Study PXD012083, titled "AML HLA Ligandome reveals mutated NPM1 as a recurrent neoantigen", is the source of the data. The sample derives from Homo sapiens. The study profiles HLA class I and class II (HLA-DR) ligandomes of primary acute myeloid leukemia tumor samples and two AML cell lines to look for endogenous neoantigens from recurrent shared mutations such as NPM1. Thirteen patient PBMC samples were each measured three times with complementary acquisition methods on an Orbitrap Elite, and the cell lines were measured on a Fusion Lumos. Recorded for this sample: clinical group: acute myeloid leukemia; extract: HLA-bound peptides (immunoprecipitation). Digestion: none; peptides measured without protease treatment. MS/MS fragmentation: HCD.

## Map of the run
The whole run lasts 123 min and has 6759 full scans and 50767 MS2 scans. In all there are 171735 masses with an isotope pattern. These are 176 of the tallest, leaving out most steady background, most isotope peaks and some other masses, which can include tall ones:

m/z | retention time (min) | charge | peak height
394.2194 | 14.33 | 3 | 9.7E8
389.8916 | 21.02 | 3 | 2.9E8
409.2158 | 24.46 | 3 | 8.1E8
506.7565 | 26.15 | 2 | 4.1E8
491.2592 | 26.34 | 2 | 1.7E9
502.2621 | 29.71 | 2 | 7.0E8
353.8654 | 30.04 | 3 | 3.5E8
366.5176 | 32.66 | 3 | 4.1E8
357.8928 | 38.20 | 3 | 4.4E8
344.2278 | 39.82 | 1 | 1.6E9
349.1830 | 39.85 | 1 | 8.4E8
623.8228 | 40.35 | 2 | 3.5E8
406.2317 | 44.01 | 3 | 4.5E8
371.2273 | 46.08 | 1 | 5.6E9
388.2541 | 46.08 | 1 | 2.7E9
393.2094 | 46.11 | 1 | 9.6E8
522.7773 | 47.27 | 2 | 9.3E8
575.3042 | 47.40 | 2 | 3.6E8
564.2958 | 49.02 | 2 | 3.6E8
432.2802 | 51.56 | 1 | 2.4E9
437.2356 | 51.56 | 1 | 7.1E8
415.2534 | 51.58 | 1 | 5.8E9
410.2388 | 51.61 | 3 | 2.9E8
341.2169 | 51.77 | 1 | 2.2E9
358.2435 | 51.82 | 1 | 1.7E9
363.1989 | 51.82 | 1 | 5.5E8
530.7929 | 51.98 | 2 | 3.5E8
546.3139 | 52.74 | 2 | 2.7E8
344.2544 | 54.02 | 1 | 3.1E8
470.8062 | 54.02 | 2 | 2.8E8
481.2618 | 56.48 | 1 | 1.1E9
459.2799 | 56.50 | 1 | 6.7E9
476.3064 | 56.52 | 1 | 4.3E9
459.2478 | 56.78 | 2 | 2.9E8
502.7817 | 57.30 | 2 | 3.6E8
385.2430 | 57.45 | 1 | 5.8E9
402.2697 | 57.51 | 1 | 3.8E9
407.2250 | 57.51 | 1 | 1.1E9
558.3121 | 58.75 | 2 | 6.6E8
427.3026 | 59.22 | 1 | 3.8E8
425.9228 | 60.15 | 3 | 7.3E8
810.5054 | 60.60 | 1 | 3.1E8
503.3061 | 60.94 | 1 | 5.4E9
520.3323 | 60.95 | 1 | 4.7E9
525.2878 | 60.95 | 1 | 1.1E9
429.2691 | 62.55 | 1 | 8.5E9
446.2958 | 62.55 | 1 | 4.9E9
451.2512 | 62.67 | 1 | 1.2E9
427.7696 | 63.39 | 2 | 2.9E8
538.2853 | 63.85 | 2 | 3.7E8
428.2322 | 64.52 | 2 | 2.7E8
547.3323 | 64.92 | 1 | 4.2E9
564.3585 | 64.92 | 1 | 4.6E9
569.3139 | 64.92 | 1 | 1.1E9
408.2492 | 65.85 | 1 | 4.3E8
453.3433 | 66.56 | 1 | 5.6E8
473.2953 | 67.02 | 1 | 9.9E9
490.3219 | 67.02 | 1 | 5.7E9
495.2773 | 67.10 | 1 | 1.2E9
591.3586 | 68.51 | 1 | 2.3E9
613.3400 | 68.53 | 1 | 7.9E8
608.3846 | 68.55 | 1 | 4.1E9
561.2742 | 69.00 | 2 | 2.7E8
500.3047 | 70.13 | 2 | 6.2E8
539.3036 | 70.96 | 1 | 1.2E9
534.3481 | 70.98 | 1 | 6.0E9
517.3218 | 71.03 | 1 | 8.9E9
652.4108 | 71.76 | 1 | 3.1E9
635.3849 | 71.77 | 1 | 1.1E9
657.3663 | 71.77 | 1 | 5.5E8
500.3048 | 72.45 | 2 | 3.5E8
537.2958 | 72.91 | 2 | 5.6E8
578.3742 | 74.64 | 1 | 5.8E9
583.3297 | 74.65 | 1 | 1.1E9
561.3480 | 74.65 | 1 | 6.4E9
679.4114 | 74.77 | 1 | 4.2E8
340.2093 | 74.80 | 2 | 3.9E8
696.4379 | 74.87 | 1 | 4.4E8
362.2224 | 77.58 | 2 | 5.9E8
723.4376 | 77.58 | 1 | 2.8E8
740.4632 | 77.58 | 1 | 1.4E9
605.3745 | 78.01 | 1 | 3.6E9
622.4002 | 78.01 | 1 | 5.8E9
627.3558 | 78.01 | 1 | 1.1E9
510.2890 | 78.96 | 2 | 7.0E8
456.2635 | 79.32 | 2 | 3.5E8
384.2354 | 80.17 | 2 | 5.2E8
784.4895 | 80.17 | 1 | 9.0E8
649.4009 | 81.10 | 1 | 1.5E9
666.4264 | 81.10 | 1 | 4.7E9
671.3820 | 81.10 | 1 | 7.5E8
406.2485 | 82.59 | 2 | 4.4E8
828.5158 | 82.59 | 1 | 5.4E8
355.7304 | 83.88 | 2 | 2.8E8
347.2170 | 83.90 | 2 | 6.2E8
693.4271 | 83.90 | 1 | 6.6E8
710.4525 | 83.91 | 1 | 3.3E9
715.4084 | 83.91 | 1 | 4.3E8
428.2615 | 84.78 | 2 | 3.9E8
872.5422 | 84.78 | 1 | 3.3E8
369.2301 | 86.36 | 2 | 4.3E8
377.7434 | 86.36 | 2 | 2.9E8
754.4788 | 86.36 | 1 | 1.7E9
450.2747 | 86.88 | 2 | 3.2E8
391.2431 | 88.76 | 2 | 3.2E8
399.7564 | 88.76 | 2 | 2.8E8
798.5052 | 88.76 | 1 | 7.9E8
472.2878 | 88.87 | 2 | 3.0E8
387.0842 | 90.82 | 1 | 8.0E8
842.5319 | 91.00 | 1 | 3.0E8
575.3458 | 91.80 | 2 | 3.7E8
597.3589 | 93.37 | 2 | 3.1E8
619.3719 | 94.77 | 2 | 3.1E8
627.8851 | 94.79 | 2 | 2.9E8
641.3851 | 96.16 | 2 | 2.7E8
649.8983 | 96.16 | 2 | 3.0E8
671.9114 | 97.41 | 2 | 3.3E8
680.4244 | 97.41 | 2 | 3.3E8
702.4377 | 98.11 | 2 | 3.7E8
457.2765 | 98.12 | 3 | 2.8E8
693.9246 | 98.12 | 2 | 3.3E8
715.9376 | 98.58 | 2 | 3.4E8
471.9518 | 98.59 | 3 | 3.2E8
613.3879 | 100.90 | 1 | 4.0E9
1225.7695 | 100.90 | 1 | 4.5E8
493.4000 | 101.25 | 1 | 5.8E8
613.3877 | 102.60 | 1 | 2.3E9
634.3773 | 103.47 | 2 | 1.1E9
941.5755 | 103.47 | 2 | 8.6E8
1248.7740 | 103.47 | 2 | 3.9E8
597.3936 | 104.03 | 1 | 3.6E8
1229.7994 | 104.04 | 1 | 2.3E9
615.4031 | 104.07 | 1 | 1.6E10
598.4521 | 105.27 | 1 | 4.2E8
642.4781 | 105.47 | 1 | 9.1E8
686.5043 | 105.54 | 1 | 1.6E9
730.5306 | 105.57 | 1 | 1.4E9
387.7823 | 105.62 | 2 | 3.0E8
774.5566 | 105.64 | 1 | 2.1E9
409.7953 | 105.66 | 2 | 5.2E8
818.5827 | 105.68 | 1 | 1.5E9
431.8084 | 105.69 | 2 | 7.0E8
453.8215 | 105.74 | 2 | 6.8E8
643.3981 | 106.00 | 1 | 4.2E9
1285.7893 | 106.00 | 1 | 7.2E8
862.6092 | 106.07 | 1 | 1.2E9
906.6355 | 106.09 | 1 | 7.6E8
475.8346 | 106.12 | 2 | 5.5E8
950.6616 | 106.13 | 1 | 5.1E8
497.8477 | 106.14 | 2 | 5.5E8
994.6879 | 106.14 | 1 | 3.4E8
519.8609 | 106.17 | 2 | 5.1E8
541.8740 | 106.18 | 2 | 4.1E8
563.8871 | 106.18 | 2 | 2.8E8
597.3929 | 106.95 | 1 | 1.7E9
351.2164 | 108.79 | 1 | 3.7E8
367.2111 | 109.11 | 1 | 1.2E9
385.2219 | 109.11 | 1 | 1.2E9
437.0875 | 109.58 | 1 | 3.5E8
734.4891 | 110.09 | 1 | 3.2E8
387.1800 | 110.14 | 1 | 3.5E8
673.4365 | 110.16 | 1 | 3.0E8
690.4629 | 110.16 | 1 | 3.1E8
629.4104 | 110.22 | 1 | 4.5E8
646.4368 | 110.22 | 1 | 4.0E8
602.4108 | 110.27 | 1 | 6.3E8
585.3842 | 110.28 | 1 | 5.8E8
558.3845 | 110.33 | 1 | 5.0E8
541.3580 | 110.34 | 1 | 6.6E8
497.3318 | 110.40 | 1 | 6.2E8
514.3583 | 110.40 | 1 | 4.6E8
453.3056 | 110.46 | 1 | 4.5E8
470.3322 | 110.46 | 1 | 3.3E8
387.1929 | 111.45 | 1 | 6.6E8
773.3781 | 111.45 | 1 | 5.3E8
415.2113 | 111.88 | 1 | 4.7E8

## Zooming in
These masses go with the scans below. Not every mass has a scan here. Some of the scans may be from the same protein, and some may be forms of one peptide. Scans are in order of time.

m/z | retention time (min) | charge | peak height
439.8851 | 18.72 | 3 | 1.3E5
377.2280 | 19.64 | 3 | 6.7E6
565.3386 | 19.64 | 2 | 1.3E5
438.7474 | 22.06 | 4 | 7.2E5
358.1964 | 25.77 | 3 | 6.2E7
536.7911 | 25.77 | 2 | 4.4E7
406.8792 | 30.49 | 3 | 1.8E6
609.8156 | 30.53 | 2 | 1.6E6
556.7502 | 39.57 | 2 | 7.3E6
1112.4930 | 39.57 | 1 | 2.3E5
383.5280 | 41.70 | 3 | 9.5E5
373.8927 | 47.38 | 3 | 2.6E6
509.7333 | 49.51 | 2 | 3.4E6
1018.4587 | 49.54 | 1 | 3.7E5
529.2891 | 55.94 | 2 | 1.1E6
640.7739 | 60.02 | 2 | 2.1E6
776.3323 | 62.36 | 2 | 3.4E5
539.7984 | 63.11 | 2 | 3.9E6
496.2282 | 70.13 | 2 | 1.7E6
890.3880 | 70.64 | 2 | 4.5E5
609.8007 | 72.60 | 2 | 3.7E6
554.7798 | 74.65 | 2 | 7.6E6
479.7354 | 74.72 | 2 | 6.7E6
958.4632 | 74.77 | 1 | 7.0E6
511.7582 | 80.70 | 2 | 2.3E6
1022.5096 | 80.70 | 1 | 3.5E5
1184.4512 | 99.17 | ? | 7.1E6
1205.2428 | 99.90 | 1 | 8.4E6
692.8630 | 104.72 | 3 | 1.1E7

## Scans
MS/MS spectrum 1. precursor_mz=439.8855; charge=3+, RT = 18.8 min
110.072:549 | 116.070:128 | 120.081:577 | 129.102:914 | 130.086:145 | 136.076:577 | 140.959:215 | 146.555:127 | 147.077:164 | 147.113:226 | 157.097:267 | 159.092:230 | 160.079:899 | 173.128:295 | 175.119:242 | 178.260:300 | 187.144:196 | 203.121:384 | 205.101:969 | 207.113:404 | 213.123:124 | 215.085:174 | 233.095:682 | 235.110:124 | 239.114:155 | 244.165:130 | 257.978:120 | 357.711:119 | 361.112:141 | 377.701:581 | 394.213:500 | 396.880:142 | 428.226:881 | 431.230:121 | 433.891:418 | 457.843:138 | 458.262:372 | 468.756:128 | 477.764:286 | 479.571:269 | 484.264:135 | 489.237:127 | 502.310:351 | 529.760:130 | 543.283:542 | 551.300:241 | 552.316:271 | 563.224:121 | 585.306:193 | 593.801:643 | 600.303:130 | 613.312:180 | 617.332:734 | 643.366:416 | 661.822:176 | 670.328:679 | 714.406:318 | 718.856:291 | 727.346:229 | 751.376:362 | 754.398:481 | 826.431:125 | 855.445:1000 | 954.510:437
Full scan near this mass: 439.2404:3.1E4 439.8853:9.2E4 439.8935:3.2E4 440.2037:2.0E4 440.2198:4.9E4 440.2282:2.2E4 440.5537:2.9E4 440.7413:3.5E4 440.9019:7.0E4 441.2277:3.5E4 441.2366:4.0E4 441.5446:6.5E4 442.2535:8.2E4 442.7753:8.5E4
Match: MTMVTHDQARK
Confidence: very strong, 99%
Marked peaks: 110.072 = Imm-H; 129.102 = y1-H2O+; 130.086 = y1-NH3+; 147.113 = y1+; 205.101 = a2+; 215.085 = b2-H2O+; 233.095 = b2+; 239.114 = internal TH; 377.701 = y6++; 428.226 = y7++; 468.756 = y8-H2O++; 477.764 = y8++; 502.310 = y4+; 543.283 = y9++; 593.801 = y10++; 600.303 = y5-NH3+; 617.332 = y5+; 754.398 = y6+; 855.445 = y7+; 954.510 = y8+

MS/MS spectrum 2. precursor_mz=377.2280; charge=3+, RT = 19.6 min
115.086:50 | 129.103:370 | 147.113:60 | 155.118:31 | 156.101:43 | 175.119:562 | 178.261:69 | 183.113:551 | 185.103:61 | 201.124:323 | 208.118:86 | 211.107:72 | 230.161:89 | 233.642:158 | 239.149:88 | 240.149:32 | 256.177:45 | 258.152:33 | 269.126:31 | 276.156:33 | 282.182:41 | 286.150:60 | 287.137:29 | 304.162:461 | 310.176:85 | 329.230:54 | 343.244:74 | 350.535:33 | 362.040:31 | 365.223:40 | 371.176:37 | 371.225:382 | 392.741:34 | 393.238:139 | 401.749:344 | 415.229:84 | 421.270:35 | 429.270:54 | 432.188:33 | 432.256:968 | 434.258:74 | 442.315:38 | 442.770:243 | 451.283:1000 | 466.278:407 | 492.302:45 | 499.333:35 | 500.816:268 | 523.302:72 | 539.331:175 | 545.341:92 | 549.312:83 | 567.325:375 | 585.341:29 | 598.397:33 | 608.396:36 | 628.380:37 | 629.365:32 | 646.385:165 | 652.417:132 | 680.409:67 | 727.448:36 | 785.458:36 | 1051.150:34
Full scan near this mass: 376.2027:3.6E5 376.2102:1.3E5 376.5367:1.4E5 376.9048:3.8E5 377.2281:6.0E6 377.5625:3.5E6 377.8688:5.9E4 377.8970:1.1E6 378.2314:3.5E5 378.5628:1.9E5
Match: EVVRTIKER
Confidence: very strong, 99%
Marked peaks: 175.119 = y1+; 201.124 = a2+; 208.118 = y3-NH3++; 211.107 = b2-H2O+; 233.642 = b4-H2O++; 256.177 = internal VR; 286.150 = y2-H2O+; 287.137 = y2-NH3+; 304.162 = y2+; 310.176 = b3-H2O+; 371.225 = prec-H2O+++; 392.741 = y6-H2O++; 393.238 = y6-NH3++; 401.749 = y6++; 415.229 = y3-NH3+; 432.256 = y3+; 442.770 = y7-NH3++; 451.283 = y7++; 466.278 = b4-H2O+; 492.302 = y8-NH3++; 499.333 = internal RTIK; 500.816 = y8++; 545.341 = y4+; 567.325 = b5-H2O+; 585.341 = b5+; 628.380 = y5-H2O+; 629.365 = y5-NH3+; 646.385 = y5+; 680.409 = b6-H2O+; 785.458 = y6-NH3+

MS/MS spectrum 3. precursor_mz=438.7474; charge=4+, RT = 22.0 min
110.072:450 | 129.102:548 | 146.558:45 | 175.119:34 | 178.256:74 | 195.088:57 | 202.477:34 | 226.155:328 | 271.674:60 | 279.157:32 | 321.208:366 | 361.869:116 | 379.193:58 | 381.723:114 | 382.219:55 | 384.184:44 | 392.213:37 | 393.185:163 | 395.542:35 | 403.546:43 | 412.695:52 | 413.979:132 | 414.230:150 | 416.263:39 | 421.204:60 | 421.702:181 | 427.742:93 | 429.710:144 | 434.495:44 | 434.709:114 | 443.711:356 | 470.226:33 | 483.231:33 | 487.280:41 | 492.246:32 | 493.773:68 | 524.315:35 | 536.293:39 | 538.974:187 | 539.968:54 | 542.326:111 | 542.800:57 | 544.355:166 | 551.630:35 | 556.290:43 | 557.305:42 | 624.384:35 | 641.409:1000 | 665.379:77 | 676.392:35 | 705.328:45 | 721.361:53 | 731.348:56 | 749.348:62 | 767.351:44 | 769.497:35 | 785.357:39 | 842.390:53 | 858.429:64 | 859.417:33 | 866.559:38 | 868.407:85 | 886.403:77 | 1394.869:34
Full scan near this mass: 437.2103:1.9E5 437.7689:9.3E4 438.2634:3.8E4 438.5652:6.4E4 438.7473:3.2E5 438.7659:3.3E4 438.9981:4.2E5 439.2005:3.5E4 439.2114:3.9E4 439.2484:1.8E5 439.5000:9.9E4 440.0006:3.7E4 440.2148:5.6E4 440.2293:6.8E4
Match: HGFREGTTPKPKRAAV
Confidence: very strong, 99%
Marked peaks: 110.072 = Imm-H; 195.088 = b2+; 226.155 = internal PK; 321.208 = y6++; 384.184 = b7-H2O++; 393.185 = b7++; 403.546 = b11+++; 416.263 = y4+; 434.495 = prec-NH3++++; 434.709 = b8-H2O++; 443.711 = b8++; 483.231 = b9-H2O++; 492.246 = b9++; 538.974 = y15+++; 544.355 = y5+; 556.290 = b10++; 624.384 = y6-NH3+; 641.409 = y6+; 767.351 = b7-H2O+; 769.497 = y7+; 785.357 = b7+; 866.559 = y8+; 868.407 = b8-H2O+; 886.403 = b8+

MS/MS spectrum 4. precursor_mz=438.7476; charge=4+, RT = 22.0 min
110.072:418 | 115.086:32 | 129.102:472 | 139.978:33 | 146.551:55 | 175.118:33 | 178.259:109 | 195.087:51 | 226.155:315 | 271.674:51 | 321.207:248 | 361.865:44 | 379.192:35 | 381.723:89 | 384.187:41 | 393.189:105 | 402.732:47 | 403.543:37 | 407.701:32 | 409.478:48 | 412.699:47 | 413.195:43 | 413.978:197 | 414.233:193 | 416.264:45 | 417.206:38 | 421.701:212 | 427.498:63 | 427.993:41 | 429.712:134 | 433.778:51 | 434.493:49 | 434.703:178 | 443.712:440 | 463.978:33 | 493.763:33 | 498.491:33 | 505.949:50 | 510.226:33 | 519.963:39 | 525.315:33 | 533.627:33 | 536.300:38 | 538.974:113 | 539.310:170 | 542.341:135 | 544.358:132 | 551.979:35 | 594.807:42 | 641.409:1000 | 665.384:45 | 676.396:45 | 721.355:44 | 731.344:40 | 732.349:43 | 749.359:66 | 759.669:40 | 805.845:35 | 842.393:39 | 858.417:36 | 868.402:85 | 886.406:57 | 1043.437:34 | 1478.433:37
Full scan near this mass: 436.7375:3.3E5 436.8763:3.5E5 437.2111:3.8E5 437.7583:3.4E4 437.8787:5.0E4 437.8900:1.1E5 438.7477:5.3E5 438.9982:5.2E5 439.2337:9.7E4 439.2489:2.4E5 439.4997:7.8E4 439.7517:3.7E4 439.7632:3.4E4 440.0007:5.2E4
The same precursor as scan 3 and at about the same time. Recurring here: that scan's b8+, b8++, b11+++, y4+, y5+, y6+, y6++ and y15+++.
Match: HGFREGTTPKPKRAAV
Confidence: strong, 90%
Marked peaks: 110.072 = Imm-H; 195.087 = b2+; 226.155 = internal PK; 321.207 = y6++; 384.187 = b7-H2O++; 393.189 = b7++; 403.543 = b11+++; 416.264 = y4+; 433.778 = y8++; 434.493 = prec-NH3++++; 434.703 = b8-H2O++; 443.712 = b8++; 519.963 = y14+++; 538.974 = y15+++; 539.310 = y15+++ isotope; 544.358 = y5+; 641.409 = y6+; 858.417 = a8+; 868.402 = b8-H2O+; 886.406 = b8+

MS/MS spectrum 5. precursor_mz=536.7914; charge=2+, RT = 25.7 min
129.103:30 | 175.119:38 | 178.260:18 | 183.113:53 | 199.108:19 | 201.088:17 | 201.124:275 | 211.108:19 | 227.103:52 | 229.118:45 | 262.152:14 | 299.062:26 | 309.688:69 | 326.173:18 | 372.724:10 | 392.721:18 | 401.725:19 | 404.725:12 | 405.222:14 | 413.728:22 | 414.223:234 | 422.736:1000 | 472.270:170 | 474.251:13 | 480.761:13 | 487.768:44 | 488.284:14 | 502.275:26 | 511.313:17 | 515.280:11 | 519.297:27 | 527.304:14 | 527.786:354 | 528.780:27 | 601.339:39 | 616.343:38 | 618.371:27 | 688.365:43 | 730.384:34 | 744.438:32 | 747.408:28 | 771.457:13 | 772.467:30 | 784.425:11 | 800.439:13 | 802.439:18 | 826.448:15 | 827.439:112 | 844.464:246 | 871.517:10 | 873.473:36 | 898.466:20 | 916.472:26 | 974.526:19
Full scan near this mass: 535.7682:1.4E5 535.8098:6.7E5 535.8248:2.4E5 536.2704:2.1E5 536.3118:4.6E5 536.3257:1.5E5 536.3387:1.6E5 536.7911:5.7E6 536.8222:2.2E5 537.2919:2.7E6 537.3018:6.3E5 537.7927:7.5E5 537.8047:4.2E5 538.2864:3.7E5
Match: EVPEVTRSR
Confidence: very strong, 99%
Marked peaks: 175.119 = y1+; 199.108 = internal PE-CO; 201.124 = a2+; 211.108 = b2-H2O+; 227.103 = internal PE; 229.118 = b2+; 262.152 = y2+; 309.688 = y5++; 326.173 = b3+; 413.728 = y7-H2O++; 414.223 = y7-NH3++; 422.736 = y7++; 472.270 = y8++; 502.275 = y4-NH3+; 519.297 = y4+; 527.786 = prec-H2O++; 601.339 = y5-NH3+; 618.371 = y5+; 730.384 = y6-NH3+; 747.408 = y6+; 826.448 = y7-H2O+; 827.439 = y7-NH3+; 844.464 = y7+; 898.466 = b8+

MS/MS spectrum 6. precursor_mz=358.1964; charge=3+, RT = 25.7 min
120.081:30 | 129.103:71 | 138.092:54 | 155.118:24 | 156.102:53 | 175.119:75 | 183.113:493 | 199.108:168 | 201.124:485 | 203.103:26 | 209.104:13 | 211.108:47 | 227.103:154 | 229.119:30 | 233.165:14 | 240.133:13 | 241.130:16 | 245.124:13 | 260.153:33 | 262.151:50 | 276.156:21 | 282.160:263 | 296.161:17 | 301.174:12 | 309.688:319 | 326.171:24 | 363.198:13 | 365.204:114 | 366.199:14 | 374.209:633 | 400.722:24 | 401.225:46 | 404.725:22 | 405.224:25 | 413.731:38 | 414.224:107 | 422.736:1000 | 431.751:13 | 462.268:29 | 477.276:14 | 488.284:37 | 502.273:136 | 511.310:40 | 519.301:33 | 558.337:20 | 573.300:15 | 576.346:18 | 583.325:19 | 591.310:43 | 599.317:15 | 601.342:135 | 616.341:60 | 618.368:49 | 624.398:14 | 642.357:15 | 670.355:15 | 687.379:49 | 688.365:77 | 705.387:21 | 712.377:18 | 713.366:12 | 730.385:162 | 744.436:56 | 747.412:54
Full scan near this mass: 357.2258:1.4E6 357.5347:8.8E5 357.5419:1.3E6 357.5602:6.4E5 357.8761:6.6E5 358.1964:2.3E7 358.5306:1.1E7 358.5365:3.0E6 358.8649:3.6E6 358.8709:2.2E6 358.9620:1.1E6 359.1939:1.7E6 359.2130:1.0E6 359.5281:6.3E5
The same neutral mass as scan 5, at another charge and at about the same time. The peaks in common include scan 5's b3+, y1+, y2+, y4+, y5+, y5++, y6+ and y7++.
Match: EVPEVTRSR
Confidence: very strong, 99%
Marked peaks: 175.119 = y1+; 199.108 = internal PE-CO; 201.124 = a2+; 211.108 = b2-H2O+; 227.103 = internal PE; 229.119 = b2+; 245.124 = y2-NH3+; 260.153 = y4++; 262.151 = y2+; 282.160 = y7+++; 301.174 = y5-NH3++; 309.688 = y5++; 326.171 = b3+; 365.204 = y6-H2O++; 374.209 = y6++; 401.225 = y3-NH3+; 413.731 = y7-H2O++; 414.224 = y7-NH3++; 422.736 = y7++; 502.273 = y4-NH3+; 519.301 = y4+; 583.325 = internal PEVTR; 601.342 = y5-NH3+; 618.368 = y5+; 670.355 = internal PEVTRS; 730.385 = y6-NH3+; 747.412 = y6+

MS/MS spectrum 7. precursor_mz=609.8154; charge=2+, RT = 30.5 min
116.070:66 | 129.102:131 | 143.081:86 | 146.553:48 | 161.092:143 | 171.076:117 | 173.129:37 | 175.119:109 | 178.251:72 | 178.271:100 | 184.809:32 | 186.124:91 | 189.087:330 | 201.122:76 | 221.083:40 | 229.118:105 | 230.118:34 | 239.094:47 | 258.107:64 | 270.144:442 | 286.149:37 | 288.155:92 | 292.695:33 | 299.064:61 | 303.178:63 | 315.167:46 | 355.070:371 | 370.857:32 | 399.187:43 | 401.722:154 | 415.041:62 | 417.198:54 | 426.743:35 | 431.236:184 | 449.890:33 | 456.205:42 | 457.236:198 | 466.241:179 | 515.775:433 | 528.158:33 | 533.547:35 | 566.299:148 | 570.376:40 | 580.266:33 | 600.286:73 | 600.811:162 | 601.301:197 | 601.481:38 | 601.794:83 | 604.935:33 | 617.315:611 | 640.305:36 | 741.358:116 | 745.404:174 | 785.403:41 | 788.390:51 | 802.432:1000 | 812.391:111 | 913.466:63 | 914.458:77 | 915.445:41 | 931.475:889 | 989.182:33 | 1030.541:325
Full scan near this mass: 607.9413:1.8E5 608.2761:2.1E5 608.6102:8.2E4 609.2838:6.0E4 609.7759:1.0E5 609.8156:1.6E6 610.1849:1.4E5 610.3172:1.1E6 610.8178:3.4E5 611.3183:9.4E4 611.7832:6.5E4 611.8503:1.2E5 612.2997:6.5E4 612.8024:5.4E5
Match: STVEGKWQQR
Confidence: very strong, 99%
Marked peaks: 161.092 = a2+; 171.076 = b2-H2O+; 173.129 = internal TV-CO; 175.119 = y1+; 186.124 = internal GK; 189.087 = b2+; 201.122 = internal TV; 229.118 = internal VE; 270.144 = b3-H2O+; 286.149 = y2-NH3+; 288.155 = b3+; 303.178 = y2+; 315.167 = internal EGK; 399.187 = b4-H2O+; 401.722 = y6++; 417.198 = b4+; 431.236 = y3+; 456.205 = b5-H2O+; 457.236 = y7-H2O++; 466.241 = y7++; 515.775 = y8++; 566.299 = y9++; 600.286 = y4-NH3+; 600.811 = prec-H2O++; 601.301 = prec-NH3++; 617.315 = y4+; 745.404 = y5+; 785.403 = y6-NH3+; 788.390 = b7+; 802.432 = y6+; 913.466 = y7-H2O+; 931.475 = y7+; 1030.541 = y8+

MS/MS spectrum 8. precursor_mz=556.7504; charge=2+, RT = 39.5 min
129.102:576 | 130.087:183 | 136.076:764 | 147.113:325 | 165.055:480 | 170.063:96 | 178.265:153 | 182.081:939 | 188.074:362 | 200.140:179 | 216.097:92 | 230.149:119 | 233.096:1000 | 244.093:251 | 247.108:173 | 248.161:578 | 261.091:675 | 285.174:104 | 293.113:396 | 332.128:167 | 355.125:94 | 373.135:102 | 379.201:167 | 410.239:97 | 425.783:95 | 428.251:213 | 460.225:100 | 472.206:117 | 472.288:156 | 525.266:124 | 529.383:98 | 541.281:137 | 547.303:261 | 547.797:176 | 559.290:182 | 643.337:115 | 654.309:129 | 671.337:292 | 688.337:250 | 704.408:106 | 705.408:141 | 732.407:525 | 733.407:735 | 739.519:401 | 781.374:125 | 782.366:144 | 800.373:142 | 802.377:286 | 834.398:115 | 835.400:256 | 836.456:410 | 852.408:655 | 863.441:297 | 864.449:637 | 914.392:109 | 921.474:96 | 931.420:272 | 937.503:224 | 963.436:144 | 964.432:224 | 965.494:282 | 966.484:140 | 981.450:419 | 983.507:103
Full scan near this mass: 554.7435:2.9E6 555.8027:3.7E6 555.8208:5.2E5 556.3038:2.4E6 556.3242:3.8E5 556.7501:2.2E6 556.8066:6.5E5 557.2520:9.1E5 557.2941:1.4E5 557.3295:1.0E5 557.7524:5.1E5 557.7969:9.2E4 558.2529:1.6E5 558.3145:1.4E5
Match: MEAKVENEY
Confidence: very strong, 99%
Marked peaks: 136.076 = Imm-Y; 182.081 = y1+; 233.096 = a2+; 261.091 = b2+; 293.113 = y2-H2O+; 332.128 = b3+; 355.125 = internal ENE-H2O; 373.135 = internal ENE; 428.251 = internal EAKV; 460.225 = b4+; 472.206 = internal VENE; 541.281 = b5-H2O+; 559.290 = b5+; 688.337 = b6+; 781.374 = y6+; 802.377 = b7+; 834.398 = y7-H2O+; 852.408 = y7+; 914.392 = b8-NH3+; 931.420 = b8+; 963.436 = y8-H2O+; 964.432 = y8-NH3+; 981.450 = y8+

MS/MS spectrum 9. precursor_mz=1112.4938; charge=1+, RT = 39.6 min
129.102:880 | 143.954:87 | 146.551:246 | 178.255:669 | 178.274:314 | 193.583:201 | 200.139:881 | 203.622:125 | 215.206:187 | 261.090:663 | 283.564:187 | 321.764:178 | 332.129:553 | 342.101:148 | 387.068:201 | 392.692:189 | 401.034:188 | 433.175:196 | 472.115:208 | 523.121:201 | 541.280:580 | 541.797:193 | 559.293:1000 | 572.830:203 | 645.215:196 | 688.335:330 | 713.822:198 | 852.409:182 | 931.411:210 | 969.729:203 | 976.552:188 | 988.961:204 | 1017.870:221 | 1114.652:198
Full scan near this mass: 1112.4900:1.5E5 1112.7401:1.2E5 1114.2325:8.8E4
Same neutral mass as scan 8, in a different charge state and at about the same time. Shared peaks include scan 8's b2+, b3+, b5+, b6+, b8+ and y7+.
Match: MEAKVENEY
Confidence: very strong, 99%
Marked peaks: 261.090 = b2+; 332.129 = b3+; 541.280 = b5-H2O+; 559.293 = b5+; 688.335 = b6+; 852.409 = y7+; 931.411 = b8+

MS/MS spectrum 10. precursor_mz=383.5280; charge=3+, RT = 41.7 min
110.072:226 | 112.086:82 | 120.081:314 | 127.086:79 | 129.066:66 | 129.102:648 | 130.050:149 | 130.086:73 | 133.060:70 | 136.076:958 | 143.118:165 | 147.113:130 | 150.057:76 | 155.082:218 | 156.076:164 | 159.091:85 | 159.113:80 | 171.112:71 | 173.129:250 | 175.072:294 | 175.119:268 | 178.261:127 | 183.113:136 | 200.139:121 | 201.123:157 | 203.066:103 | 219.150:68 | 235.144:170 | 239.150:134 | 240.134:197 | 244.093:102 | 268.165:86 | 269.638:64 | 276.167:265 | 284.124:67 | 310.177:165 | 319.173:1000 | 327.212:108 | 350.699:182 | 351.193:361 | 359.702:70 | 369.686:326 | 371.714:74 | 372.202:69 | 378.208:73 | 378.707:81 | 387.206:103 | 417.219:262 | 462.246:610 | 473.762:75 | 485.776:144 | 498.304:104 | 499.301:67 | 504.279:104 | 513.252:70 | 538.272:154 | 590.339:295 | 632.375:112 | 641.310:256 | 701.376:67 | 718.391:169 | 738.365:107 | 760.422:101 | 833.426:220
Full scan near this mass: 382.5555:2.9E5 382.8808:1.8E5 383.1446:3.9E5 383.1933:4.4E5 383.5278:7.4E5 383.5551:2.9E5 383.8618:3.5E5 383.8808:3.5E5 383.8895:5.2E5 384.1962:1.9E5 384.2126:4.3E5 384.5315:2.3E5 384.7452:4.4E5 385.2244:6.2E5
Match: DSIDQKWTR
Confidence: very strong, 99%
Marked peaks: 112.086 = Imm-R-NH3; 159.091 = Imm-W; 175.072 = a2+; 175.119 = y1+; 203.066 = b2+; 276.167 = y2+; 350.699 = y5-H2O++; 351.193 = y5-NH3++; 359.702 = y5++; 417.219 = y6++; 462.246 = y3+; 473.762 = y7++; 590.339 = y4+; 701.376 = y5-NH3+; 718.391 = y5+; 833.426 = y6+

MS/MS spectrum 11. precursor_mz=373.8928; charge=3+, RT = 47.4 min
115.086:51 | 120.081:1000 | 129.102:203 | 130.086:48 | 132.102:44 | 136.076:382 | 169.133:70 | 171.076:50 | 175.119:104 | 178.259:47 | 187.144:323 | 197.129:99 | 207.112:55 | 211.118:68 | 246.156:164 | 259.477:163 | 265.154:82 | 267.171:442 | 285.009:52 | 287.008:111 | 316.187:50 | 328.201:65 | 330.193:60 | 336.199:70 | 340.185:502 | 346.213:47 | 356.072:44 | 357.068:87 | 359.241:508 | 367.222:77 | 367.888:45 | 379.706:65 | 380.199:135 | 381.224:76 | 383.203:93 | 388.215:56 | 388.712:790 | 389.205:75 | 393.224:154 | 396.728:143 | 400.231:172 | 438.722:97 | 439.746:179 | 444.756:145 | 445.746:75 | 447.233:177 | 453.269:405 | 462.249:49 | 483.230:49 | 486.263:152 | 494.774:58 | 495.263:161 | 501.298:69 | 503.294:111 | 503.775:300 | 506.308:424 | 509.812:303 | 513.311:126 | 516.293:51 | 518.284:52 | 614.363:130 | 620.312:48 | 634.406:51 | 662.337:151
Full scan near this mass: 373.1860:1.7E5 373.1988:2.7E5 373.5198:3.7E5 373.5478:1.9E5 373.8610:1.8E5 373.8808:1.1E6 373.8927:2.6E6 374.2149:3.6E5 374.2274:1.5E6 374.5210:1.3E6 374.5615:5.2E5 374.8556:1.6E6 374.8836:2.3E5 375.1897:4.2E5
Match: TIRDKFARL
Confidence: very strong, 99%
Marked peaks: 120.081 = Imm-F; 132.102 = y1+; 187.144 = a2+; 197.129 = b2-H2O+; 359.241 = y3+; 367.888 = prec-H2O+++; 381.224 = b6++; 400.231 = internal RDK; 444.756 = y7-NH3++; 453.269 = y7++; 486.263 = b4+; 501.298 = y8-NH3++; 506.308 = y4+; 509.812 = y8++; 513.311 = internal IRDK; 614.363 = b5+; 634.406 = y5+

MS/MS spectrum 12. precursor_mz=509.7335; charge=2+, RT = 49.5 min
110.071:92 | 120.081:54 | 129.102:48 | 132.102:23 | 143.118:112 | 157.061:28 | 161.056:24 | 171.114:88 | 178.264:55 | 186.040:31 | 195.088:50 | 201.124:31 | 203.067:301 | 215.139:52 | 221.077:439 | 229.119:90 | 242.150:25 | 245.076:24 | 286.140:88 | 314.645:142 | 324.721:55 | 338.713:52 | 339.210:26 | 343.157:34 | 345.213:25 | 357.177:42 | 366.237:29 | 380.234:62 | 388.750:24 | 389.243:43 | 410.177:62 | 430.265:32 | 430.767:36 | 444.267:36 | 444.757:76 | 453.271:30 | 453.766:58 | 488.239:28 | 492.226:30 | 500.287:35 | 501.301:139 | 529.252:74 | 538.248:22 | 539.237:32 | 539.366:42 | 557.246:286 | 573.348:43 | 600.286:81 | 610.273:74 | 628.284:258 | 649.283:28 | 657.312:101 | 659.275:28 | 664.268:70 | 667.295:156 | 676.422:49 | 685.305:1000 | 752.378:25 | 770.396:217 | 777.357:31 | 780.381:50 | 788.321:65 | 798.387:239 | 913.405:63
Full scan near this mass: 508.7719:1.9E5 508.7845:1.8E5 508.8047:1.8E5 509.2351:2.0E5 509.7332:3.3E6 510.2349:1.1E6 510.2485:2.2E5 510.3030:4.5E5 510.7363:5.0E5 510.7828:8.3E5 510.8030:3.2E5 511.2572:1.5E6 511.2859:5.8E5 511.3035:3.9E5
Match: HGGTGFAGIDS
Confidence: very strong, 99%
Marked peaks: 110.071 = Imm-H; 120.081 = Imm-F; 143.118 = internal GI-CO; 171.114 = internal GI; 195.088 = b2+; 201.124 = internal ID-CO; 203.067 = y2-H2O+; 221.077 = y2+; 229.119 = internal ID; 242.150 = internal AGI; 286.140 = internal GID; 314.645 = b7++; 343.157 = b8++; 357.177 = internal AGID; 410.177 = b5+; 529.252 = a6+; 539.237 = b6-H2O+; 557.246 = b6+; 600.286 = a7+; 610.273 = b7-H2O+; 628.284 = b7+; 657.312 = a8+; 667.295 = b8-H2O+; 685.305 = b8+; 770.396 = a9+; 780.381 = b9-H2O+; 798.387 = b9+; 913.405 = b10+

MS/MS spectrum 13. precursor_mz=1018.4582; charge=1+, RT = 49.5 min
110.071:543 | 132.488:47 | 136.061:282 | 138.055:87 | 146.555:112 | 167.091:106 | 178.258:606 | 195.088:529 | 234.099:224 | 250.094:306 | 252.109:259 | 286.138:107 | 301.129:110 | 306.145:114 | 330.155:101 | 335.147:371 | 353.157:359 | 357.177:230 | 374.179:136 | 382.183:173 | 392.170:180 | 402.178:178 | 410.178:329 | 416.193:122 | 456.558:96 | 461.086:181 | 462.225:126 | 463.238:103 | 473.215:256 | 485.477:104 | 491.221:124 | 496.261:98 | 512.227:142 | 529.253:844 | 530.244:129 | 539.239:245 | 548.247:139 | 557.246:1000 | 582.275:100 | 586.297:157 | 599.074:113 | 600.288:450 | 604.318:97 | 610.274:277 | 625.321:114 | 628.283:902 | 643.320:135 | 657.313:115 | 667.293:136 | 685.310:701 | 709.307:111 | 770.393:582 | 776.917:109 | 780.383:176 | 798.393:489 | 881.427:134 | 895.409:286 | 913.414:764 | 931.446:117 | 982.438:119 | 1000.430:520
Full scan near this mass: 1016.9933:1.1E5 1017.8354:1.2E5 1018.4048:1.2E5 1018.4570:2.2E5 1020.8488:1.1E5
The same neutral mass as scan 12, in a different charge state and at about the same time. Recurring here: scan 12's b2+, b5+, b6+, b7+, b8+, b9+ and b10+.
Match: HGGTGFAGIDS
Confidence: very strong, 99%
Marked peaks: 110.071 = Imm-H; 167.091 = a2+; 195.088 = b2+; 252.109 = b3+; 286.138 = internal GID; 306.145 = internal TGF; 353.157 = b4+; 357.177 = internal AGID; 382.183 = a5+; 392.170 = b5-H2O+; 410.178 = b5+; 529.253 = a6+; 539.239 = b6-H2O+; 557.246 = b6+; 600.288 = a7+; 610.274 = b7-H2O+; 628.283 = b7+; 657.313 = a8+; 667.293 = b8-H2O+; 685.310 = b8+; 770.393 = a9+; 780.383 = b9-H2O+; 798.393 = b9+; 895.409 = b10-H2O+; 913.414 = b10+

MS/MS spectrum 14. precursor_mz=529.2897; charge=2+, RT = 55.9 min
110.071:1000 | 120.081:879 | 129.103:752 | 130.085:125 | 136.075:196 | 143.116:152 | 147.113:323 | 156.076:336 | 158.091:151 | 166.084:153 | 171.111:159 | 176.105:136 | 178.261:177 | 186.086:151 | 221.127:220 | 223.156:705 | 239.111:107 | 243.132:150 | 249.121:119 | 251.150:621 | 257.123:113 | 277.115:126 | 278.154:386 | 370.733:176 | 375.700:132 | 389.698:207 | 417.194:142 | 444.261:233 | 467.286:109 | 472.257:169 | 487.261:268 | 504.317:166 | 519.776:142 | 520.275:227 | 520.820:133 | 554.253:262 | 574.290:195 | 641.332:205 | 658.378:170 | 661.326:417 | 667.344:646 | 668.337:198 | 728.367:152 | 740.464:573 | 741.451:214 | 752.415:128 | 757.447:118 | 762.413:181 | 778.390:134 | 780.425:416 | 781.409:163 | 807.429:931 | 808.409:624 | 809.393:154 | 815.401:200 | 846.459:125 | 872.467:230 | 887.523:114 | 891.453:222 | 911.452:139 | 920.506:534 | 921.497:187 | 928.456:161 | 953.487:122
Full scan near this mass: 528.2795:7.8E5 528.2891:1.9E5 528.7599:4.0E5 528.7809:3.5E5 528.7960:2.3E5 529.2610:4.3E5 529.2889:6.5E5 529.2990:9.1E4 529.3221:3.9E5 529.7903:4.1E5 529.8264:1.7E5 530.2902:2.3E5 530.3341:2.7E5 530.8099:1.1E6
Match: HLSTDLLMK
Confidence: very strong, 99%
Marked peaks: 110.071 = Imm-H; 129.103 = y1-H2O+; 130.085 = y1-NH3+; 147.113 = y1+; 223.156 = a2+; 251.150 = b2+; 278.154 = y2+; 504.317 = y4+; 520.275 = prec-H2O++; 554.253 = b5+; 667.344 = b6+; 762.413 = b7-H2O+; 780.425 = b7+; 807.429 = y7+; 911.452 = b8+; 920.506 = y8+

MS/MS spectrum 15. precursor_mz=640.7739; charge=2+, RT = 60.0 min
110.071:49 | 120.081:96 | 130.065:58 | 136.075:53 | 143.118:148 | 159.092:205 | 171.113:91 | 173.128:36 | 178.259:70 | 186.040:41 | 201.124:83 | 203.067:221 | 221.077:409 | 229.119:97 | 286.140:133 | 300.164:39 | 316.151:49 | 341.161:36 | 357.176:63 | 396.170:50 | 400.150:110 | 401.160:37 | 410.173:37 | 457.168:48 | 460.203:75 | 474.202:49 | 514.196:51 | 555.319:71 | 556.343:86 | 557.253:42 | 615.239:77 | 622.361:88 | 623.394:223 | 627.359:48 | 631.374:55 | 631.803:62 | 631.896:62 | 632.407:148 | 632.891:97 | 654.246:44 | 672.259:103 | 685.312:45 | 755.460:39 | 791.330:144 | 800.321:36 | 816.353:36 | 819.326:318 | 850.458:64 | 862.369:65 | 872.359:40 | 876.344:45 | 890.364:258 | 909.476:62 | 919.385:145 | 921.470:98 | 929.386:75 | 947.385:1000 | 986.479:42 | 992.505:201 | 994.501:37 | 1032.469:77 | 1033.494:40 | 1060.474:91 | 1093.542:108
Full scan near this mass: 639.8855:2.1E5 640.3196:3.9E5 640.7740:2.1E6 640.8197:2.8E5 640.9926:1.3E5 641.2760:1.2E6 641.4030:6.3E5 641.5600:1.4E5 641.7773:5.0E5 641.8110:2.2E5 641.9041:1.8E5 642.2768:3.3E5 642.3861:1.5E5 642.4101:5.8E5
Against scan 12, the neutral mass is about 262.08 Da heavier. Recurring here: scan 12's y2+. Moved by the same mass: that scan's b2+ to 457.168 (b4+ here), b5+ to 672.259 (b7+ here), b6+ to 819.326 (b8+ here), b7+ to 890.364 (b9+ here), b8+ to 947.385 (b10+ here).
Match: MMHGGTGFAGIDS
Confidence: very strong, 99%
Marked peaks: 110.071 = Imm-H; 120.081 = Imm-F; 143.118 = internal GI-CO; 171.113 = internal GI; 201.124 = internal ID-CO; 203.067 = y2-H2O+; 221.077 = y2+; 229.119 = internal ID; 286.140 = internal GID; 316.151 = y3-H2O+; 357.176 = internal AGID; 400.150 = b3+; 401.160 = b8-H2O++; 410.173 = b8++; 457.168 = b4+; 474.202 = b10++; 514.196 = b5+; 615.239 = b6+; 654.246 = b7-H2O+; 672.259 = b7+; 791.330 = a8+; 819.326 = b8+; 862.369 = a9+; 872.359 = b9-H2O+; 890.364 = b9+; 929.386 = b10-H2O+; 947.385 = b10+; 1060.474 = b11+

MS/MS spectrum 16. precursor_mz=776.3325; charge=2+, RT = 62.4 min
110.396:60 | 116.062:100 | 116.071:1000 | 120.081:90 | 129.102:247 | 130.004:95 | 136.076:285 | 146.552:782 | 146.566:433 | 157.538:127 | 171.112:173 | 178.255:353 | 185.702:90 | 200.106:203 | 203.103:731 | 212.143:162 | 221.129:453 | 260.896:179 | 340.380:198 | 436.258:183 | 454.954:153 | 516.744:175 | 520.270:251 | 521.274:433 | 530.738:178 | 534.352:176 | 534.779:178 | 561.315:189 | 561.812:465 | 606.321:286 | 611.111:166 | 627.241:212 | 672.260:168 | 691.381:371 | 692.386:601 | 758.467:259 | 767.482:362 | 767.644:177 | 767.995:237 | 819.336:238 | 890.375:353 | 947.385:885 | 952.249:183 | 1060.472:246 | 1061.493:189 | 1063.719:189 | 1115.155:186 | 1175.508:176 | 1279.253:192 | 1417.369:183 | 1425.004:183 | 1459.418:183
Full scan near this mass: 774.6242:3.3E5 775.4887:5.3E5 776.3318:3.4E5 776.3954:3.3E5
Relative to scan 15, this peptide measures about 271.12 Da heavier. Recurring here: that scan's b7+, b8+, b9+, b10+ and b11+.
Match: MMHGGTGFAGIDSSSP
Confidence: very strong, 99%
Marked peaks: 116.071 = y1+; 120.081 = Imm-F; 203.103 = y2+; 530.738 = b11++; 672.260 = b7+; 819.336 = b8+; 890.375 = b9+; 947.385 = b10+; 1060.472 = b11+; 1175.508 = b12+

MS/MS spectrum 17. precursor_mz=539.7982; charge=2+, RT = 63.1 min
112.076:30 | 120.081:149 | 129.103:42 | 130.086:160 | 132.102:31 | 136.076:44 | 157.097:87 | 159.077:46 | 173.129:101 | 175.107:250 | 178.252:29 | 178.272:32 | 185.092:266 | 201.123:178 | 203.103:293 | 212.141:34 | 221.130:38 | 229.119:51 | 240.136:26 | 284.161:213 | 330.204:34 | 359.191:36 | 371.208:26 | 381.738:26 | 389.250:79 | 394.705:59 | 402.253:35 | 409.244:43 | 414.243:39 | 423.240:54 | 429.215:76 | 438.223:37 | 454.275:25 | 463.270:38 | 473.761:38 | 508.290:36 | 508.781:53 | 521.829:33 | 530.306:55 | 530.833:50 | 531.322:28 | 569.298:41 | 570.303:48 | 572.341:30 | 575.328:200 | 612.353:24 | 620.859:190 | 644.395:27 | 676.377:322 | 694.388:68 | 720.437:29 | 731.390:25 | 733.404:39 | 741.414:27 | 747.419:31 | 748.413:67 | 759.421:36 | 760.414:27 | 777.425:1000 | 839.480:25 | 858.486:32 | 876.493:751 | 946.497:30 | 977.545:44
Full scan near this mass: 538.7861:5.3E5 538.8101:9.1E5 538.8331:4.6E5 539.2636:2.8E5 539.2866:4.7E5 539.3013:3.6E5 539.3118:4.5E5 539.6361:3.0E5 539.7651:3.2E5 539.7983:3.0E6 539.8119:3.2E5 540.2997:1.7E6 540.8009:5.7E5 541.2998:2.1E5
Match: TTVTTWTIR
Confidence: very strong, 99%
Marked peaks: 173.129 = internal TV-CO; 175.107 = a2+; 185.092 = b2-H2O+; 201.123 = internal TV; 203.103 = b2+; 284.161 = b3-H2O+; 389.250 = y3+; 575.328 = y4+; 676.377 = y5+; 759.421 = y6-H2O+; 777.425 = y6+; 858.486 = y7-H2O+; 876.493 = y7+; 977.545 = y8+

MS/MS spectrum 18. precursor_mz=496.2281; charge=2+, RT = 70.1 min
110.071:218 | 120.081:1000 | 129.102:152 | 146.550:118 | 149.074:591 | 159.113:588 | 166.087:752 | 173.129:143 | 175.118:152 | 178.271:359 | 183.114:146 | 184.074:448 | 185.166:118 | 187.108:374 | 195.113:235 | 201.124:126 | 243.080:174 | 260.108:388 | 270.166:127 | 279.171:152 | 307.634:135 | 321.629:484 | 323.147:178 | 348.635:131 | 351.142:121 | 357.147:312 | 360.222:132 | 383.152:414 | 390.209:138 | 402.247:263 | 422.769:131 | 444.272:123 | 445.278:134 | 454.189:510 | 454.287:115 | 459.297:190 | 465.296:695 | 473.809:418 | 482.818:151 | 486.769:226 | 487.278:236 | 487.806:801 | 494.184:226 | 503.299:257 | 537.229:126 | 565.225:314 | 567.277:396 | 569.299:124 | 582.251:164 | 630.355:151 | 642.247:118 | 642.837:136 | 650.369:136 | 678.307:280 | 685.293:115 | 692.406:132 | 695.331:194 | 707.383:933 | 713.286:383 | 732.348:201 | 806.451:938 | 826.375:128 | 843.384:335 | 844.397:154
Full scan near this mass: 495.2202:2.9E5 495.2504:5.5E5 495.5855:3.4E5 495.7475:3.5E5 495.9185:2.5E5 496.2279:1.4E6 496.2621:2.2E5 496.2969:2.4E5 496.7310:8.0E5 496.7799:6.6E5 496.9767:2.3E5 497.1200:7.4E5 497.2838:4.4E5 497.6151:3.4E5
Match: MQMNHALF
Confidence: very strong, 98%
Marked peaks: 110.071 = Imm-H; 120.081 = Imm-F; 166.087 = y1+; 243.080 = b2-NH3+; 260.108 = b2+; 279.171 = y2+; 321.629 = b5++; 323.147 = internal NHA; 348.635 = b6-NH3++; 357.147 = b6++; 383.152 = internal MNH; 454.189 = internal MNHA; 642.247 = b5+; 685.293 = a6+; 713.286 = b6+; 732.348 = y6+; 826.375 = b7+; 843.384 = y7-NH3+

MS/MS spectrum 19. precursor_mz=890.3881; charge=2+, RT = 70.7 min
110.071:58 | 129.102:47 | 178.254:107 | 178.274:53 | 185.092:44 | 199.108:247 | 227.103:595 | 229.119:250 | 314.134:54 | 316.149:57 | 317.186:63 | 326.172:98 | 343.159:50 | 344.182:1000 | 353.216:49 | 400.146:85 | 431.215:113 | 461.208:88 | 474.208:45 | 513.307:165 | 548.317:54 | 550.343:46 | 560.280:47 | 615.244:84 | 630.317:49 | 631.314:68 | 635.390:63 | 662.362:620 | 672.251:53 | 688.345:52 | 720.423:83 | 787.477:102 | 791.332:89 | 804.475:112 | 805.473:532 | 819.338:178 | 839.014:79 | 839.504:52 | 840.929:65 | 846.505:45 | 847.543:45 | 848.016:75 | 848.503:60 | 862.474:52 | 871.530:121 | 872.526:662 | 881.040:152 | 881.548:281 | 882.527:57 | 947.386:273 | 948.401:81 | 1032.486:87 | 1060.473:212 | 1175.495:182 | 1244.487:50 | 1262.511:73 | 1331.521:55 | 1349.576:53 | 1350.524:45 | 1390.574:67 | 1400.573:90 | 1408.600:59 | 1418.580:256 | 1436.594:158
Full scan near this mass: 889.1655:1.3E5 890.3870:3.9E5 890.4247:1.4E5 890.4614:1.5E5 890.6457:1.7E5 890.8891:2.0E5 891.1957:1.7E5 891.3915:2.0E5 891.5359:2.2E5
Relative to scan 16, the neutral mass is about 228.11 Da heavier. The peaks in common include that scan's b7+, b8+, b10+, b11+ and b12+. Shifted by that mass: scan 16's y1+ to 344.182 (y3+ here), y2+ to 431.215 (y4+ here).
Match: MMHGGTGFAGIDSSSPEV
Confidence: very strong, 99%
Marked peaks: 110.071 = Imm-H; 229.119 = y2-H2O+; 314.134 = internal SPE; 316.149 = internal IDS; 326.172 = y3-H2O+; 344.182 = y3+; 400.146 = b3+; 431.215 = y4+; 615.244 = b6+; 672.251 = b7+; 791.332 = a8+; 819.338 = b8+; 947.386 = b10+; 1060.473 = b11+; 1175.495 = b12+; 1262.511 = b13+; 1349.576 = b14+; 1408.600 = a15+; 1418.580 = b15-H2O+; 1436.594 = b15+

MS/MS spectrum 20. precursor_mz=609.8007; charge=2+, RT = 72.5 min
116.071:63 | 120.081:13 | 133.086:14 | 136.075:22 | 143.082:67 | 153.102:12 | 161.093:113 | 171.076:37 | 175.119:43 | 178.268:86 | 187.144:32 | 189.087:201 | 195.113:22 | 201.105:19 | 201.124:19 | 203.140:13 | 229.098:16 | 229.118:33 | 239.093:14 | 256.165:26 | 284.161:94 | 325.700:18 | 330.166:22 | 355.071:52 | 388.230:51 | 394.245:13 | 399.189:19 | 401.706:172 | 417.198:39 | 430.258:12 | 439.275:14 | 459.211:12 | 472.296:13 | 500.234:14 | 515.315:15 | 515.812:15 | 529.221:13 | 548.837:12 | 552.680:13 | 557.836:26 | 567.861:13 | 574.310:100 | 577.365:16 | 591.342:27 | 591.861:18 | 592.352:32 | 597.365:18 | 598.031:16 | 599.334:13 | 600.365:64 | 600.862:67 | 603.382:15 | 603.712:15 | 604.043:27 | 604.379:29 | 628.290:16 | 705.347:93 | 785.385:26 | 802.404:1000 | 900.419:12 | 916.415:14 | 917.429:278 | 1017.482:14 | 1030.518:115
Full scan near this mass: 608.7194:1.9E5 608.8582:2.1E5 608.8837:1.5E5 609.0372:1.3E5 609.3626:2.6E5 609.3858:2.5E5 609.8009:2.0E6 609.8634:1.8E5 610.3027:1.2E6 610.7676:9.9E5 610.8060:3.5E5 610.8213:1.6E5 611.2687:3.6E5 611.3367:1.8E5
Match: STIDPMWNVR
Confidence: very strong, 99%
Marked peaks: 161.093 = a2+; 171.076 = b2-H2O+; 175.119 = y1+; 189.087 = b2+; 201.105 = internal PM-CO; 201.124 = internal ID-CO; 229.098 = internal PM; 229.118 = internal ID; 284.161 = b3-H2O+; 330.166 = internal TID; 388.230 = y3+; 399.189 = b4-H2O+; 401.706 = y6++; 417.198 = b4+; 529.221 = internal PMWN; 574.310 = y4+; 628.290 = internal PMWNV; 705.347 = y5+; 785.385 = y6-NH3+; 802.404 = y6+; 917.429 = y7+; 1030.518 = y8+

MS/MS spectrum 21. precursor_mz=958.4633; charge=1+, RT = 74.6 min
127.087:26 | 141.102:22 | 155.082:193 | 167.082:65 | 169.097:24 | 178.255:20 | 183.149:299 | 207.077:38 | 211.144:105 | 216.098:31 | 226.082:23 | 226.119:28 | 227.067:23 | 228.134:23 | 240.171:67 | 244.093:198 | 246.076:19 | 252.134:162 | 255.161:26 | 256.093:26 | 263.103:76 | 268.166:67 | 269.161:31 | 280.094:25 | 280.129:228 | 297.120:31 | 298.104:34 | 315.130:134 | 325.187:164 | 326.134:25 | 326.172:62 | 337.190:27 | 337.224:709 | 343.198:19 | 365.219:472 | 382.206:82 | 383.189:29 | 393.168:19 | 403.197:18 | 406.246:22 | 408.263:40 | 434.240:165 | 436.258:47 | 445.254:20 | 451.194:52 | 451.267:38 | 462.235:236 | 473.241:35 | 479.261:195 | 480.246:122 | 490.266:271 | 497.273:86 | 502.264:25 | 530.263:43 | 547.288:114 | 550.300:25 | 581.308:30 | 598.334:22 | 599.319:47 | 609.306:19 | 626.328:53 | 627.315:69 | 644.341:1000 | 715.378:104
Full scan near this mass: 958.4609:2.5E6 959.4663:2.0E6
Match: NEAPGPINF
Confidence: very strong, 99%
Marked peaks: 216.098 = a2+; 226.119 = internal APG; 244.093 = b2+; 252.134 = internal PGP; 268.166 = internal GPI; 280.129 = y2+; 315.130 = b3+; 325.187 = internal PIN; 365.219 = internal PGPI; 382.206 = internal GPIN; 451.194 = b5-H2O+; 473.241 = y4-NH3+; 479.261 = internal PGPIN; 490.266 = y4+; 530.263 = y5-NH3+; 547.288 = y5+; 627.315 = y6-NH3+; 644.341 = y6+; 715.378 = y7+

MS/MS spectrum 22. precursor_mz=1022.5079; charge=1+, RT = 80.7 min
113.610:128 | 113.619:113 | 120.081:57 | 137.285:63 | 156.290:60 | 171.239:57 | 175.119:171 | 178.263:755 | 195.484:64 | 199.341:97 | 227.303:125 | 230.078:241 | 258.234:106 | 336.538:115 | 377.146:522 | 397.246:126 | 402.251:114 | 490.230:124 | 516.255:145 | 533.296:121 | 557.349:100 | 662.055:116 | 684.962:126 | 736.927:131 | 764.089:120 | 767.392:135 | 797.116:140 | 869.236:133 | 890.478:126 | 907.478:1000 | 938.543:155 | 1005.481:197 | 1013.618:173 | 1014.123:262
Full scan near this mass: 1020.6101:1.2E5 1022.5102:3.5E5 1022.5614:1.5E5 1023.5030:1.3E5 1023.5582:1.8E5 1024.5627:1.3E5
Match: DNFLMGIGR
Confidence: very strong, 99%
Marked peaks: 120.081 = Imm-F; 175.119 = y1+; 230.078 = b2+; 377.146 = b3+; 490.230 = b4+; 907.478 = y8+; 1005.481 = prec-NH3+

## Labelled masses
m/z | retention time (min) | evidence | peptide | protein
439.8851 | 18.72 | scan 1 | MTMVTHDQARK | TAX1BP3
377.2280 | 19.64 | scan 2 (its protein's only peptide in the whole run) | EVVRTIKER | ACTR1B (rests on one peptide)
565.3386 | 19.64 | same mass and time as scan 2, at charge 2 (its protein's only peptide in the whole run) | EVVRTIKER | ACTR1B (rests on one peptide)
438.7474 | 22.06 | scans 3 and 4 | HGFREGTTPKPKRAAV | RPL37
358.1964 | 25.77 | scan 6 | EVPEVTRSR | PIK3AP1
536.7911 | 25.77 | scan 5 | EVPEVTRSR | PIK3AP1
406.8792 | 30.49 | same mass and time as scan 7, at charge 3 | STVEGKWQQR | UIMC1
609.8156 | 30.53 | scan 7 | STVEGKWQQR | UIMC1
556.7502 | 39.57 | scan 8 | MEAKVENEY | PIK3AP1
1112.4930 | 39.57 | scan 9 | MEAKVENEY | PIK3AP1
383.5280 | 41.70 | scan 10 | DSIDQKWTR | PLCG2
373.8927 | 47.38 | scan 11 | TIRDKFARL | COG4
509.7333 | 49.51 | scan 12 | HGGTGFAGIDS | PCBP1
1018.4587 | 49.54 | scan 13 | HGGTGFAGIDS | PCBP1
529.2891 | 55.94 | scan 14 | HLSTDLLMK | PIK3AP1
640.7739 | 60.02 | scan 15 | MMHGGTGFAGIDS | PCBP1
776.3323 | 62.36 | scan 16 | MMHGGTGFAGIDSSSP | PCBP1
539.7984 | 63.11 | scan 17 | TTVTTWTIR | COG4
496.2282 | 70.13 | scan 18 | MQMNHALF | PLCG2
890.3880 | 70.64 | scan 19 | MMHGGTGFAGIDSSSPEV | PCBP1
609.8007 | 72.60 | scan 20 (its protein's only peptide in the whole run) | STIDPMWNVR | GLT8D1 (rests on one peptide)
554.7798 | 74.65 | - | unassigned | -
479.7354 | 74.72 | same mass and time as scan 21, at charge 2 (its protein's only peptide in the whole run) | NEAPGPINF | MYL12A (or a close relative) (rests on one peptide)
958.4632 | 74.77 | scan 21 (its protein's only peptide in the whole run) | NEAPGPINF | MYL12A (or a close relative) (rests on one peptide)
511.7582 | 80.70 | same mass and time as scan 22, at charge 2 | DNFLMGIGR | CSNK1A1
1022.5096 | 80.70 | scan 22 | DNFLMGIGR | CSNK1A1
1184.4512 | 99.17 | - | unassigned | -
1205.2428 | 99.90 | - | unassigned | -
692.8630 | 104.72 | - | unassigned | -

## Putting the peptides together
- Scans 5, 6, 8, 9 and 14: 3 peptides of Phosphoinositide 3-kinase adapter protein 1 (PIK3AP1, Q6ZUJ8). These scans cover residues 222-230, 424-432 and 750-758 of its 805 residues.
- Scans 10 and 18: 2 peptides of 1-phosphatidylinositol 4,5-bisphosphate phosphodiesterase gamma-2 (PLCG2, P16885). These scans cover residues 485-493 and 1021-1028 of its 1265 residues.
- Scans 11 and 17: 2 peptides of Conserved oligomeric Golgi complex subunit 4 (COG4, Q9H9E3). These scans cover residues 716-730 of its 785 residues.
- Scans 12, 13, 15, 16 and 19: 4 peptides of Poly(rC)-binding protein 1 (PCBP1, Q15365). These scans cover residues 250-267 of its 356 residues.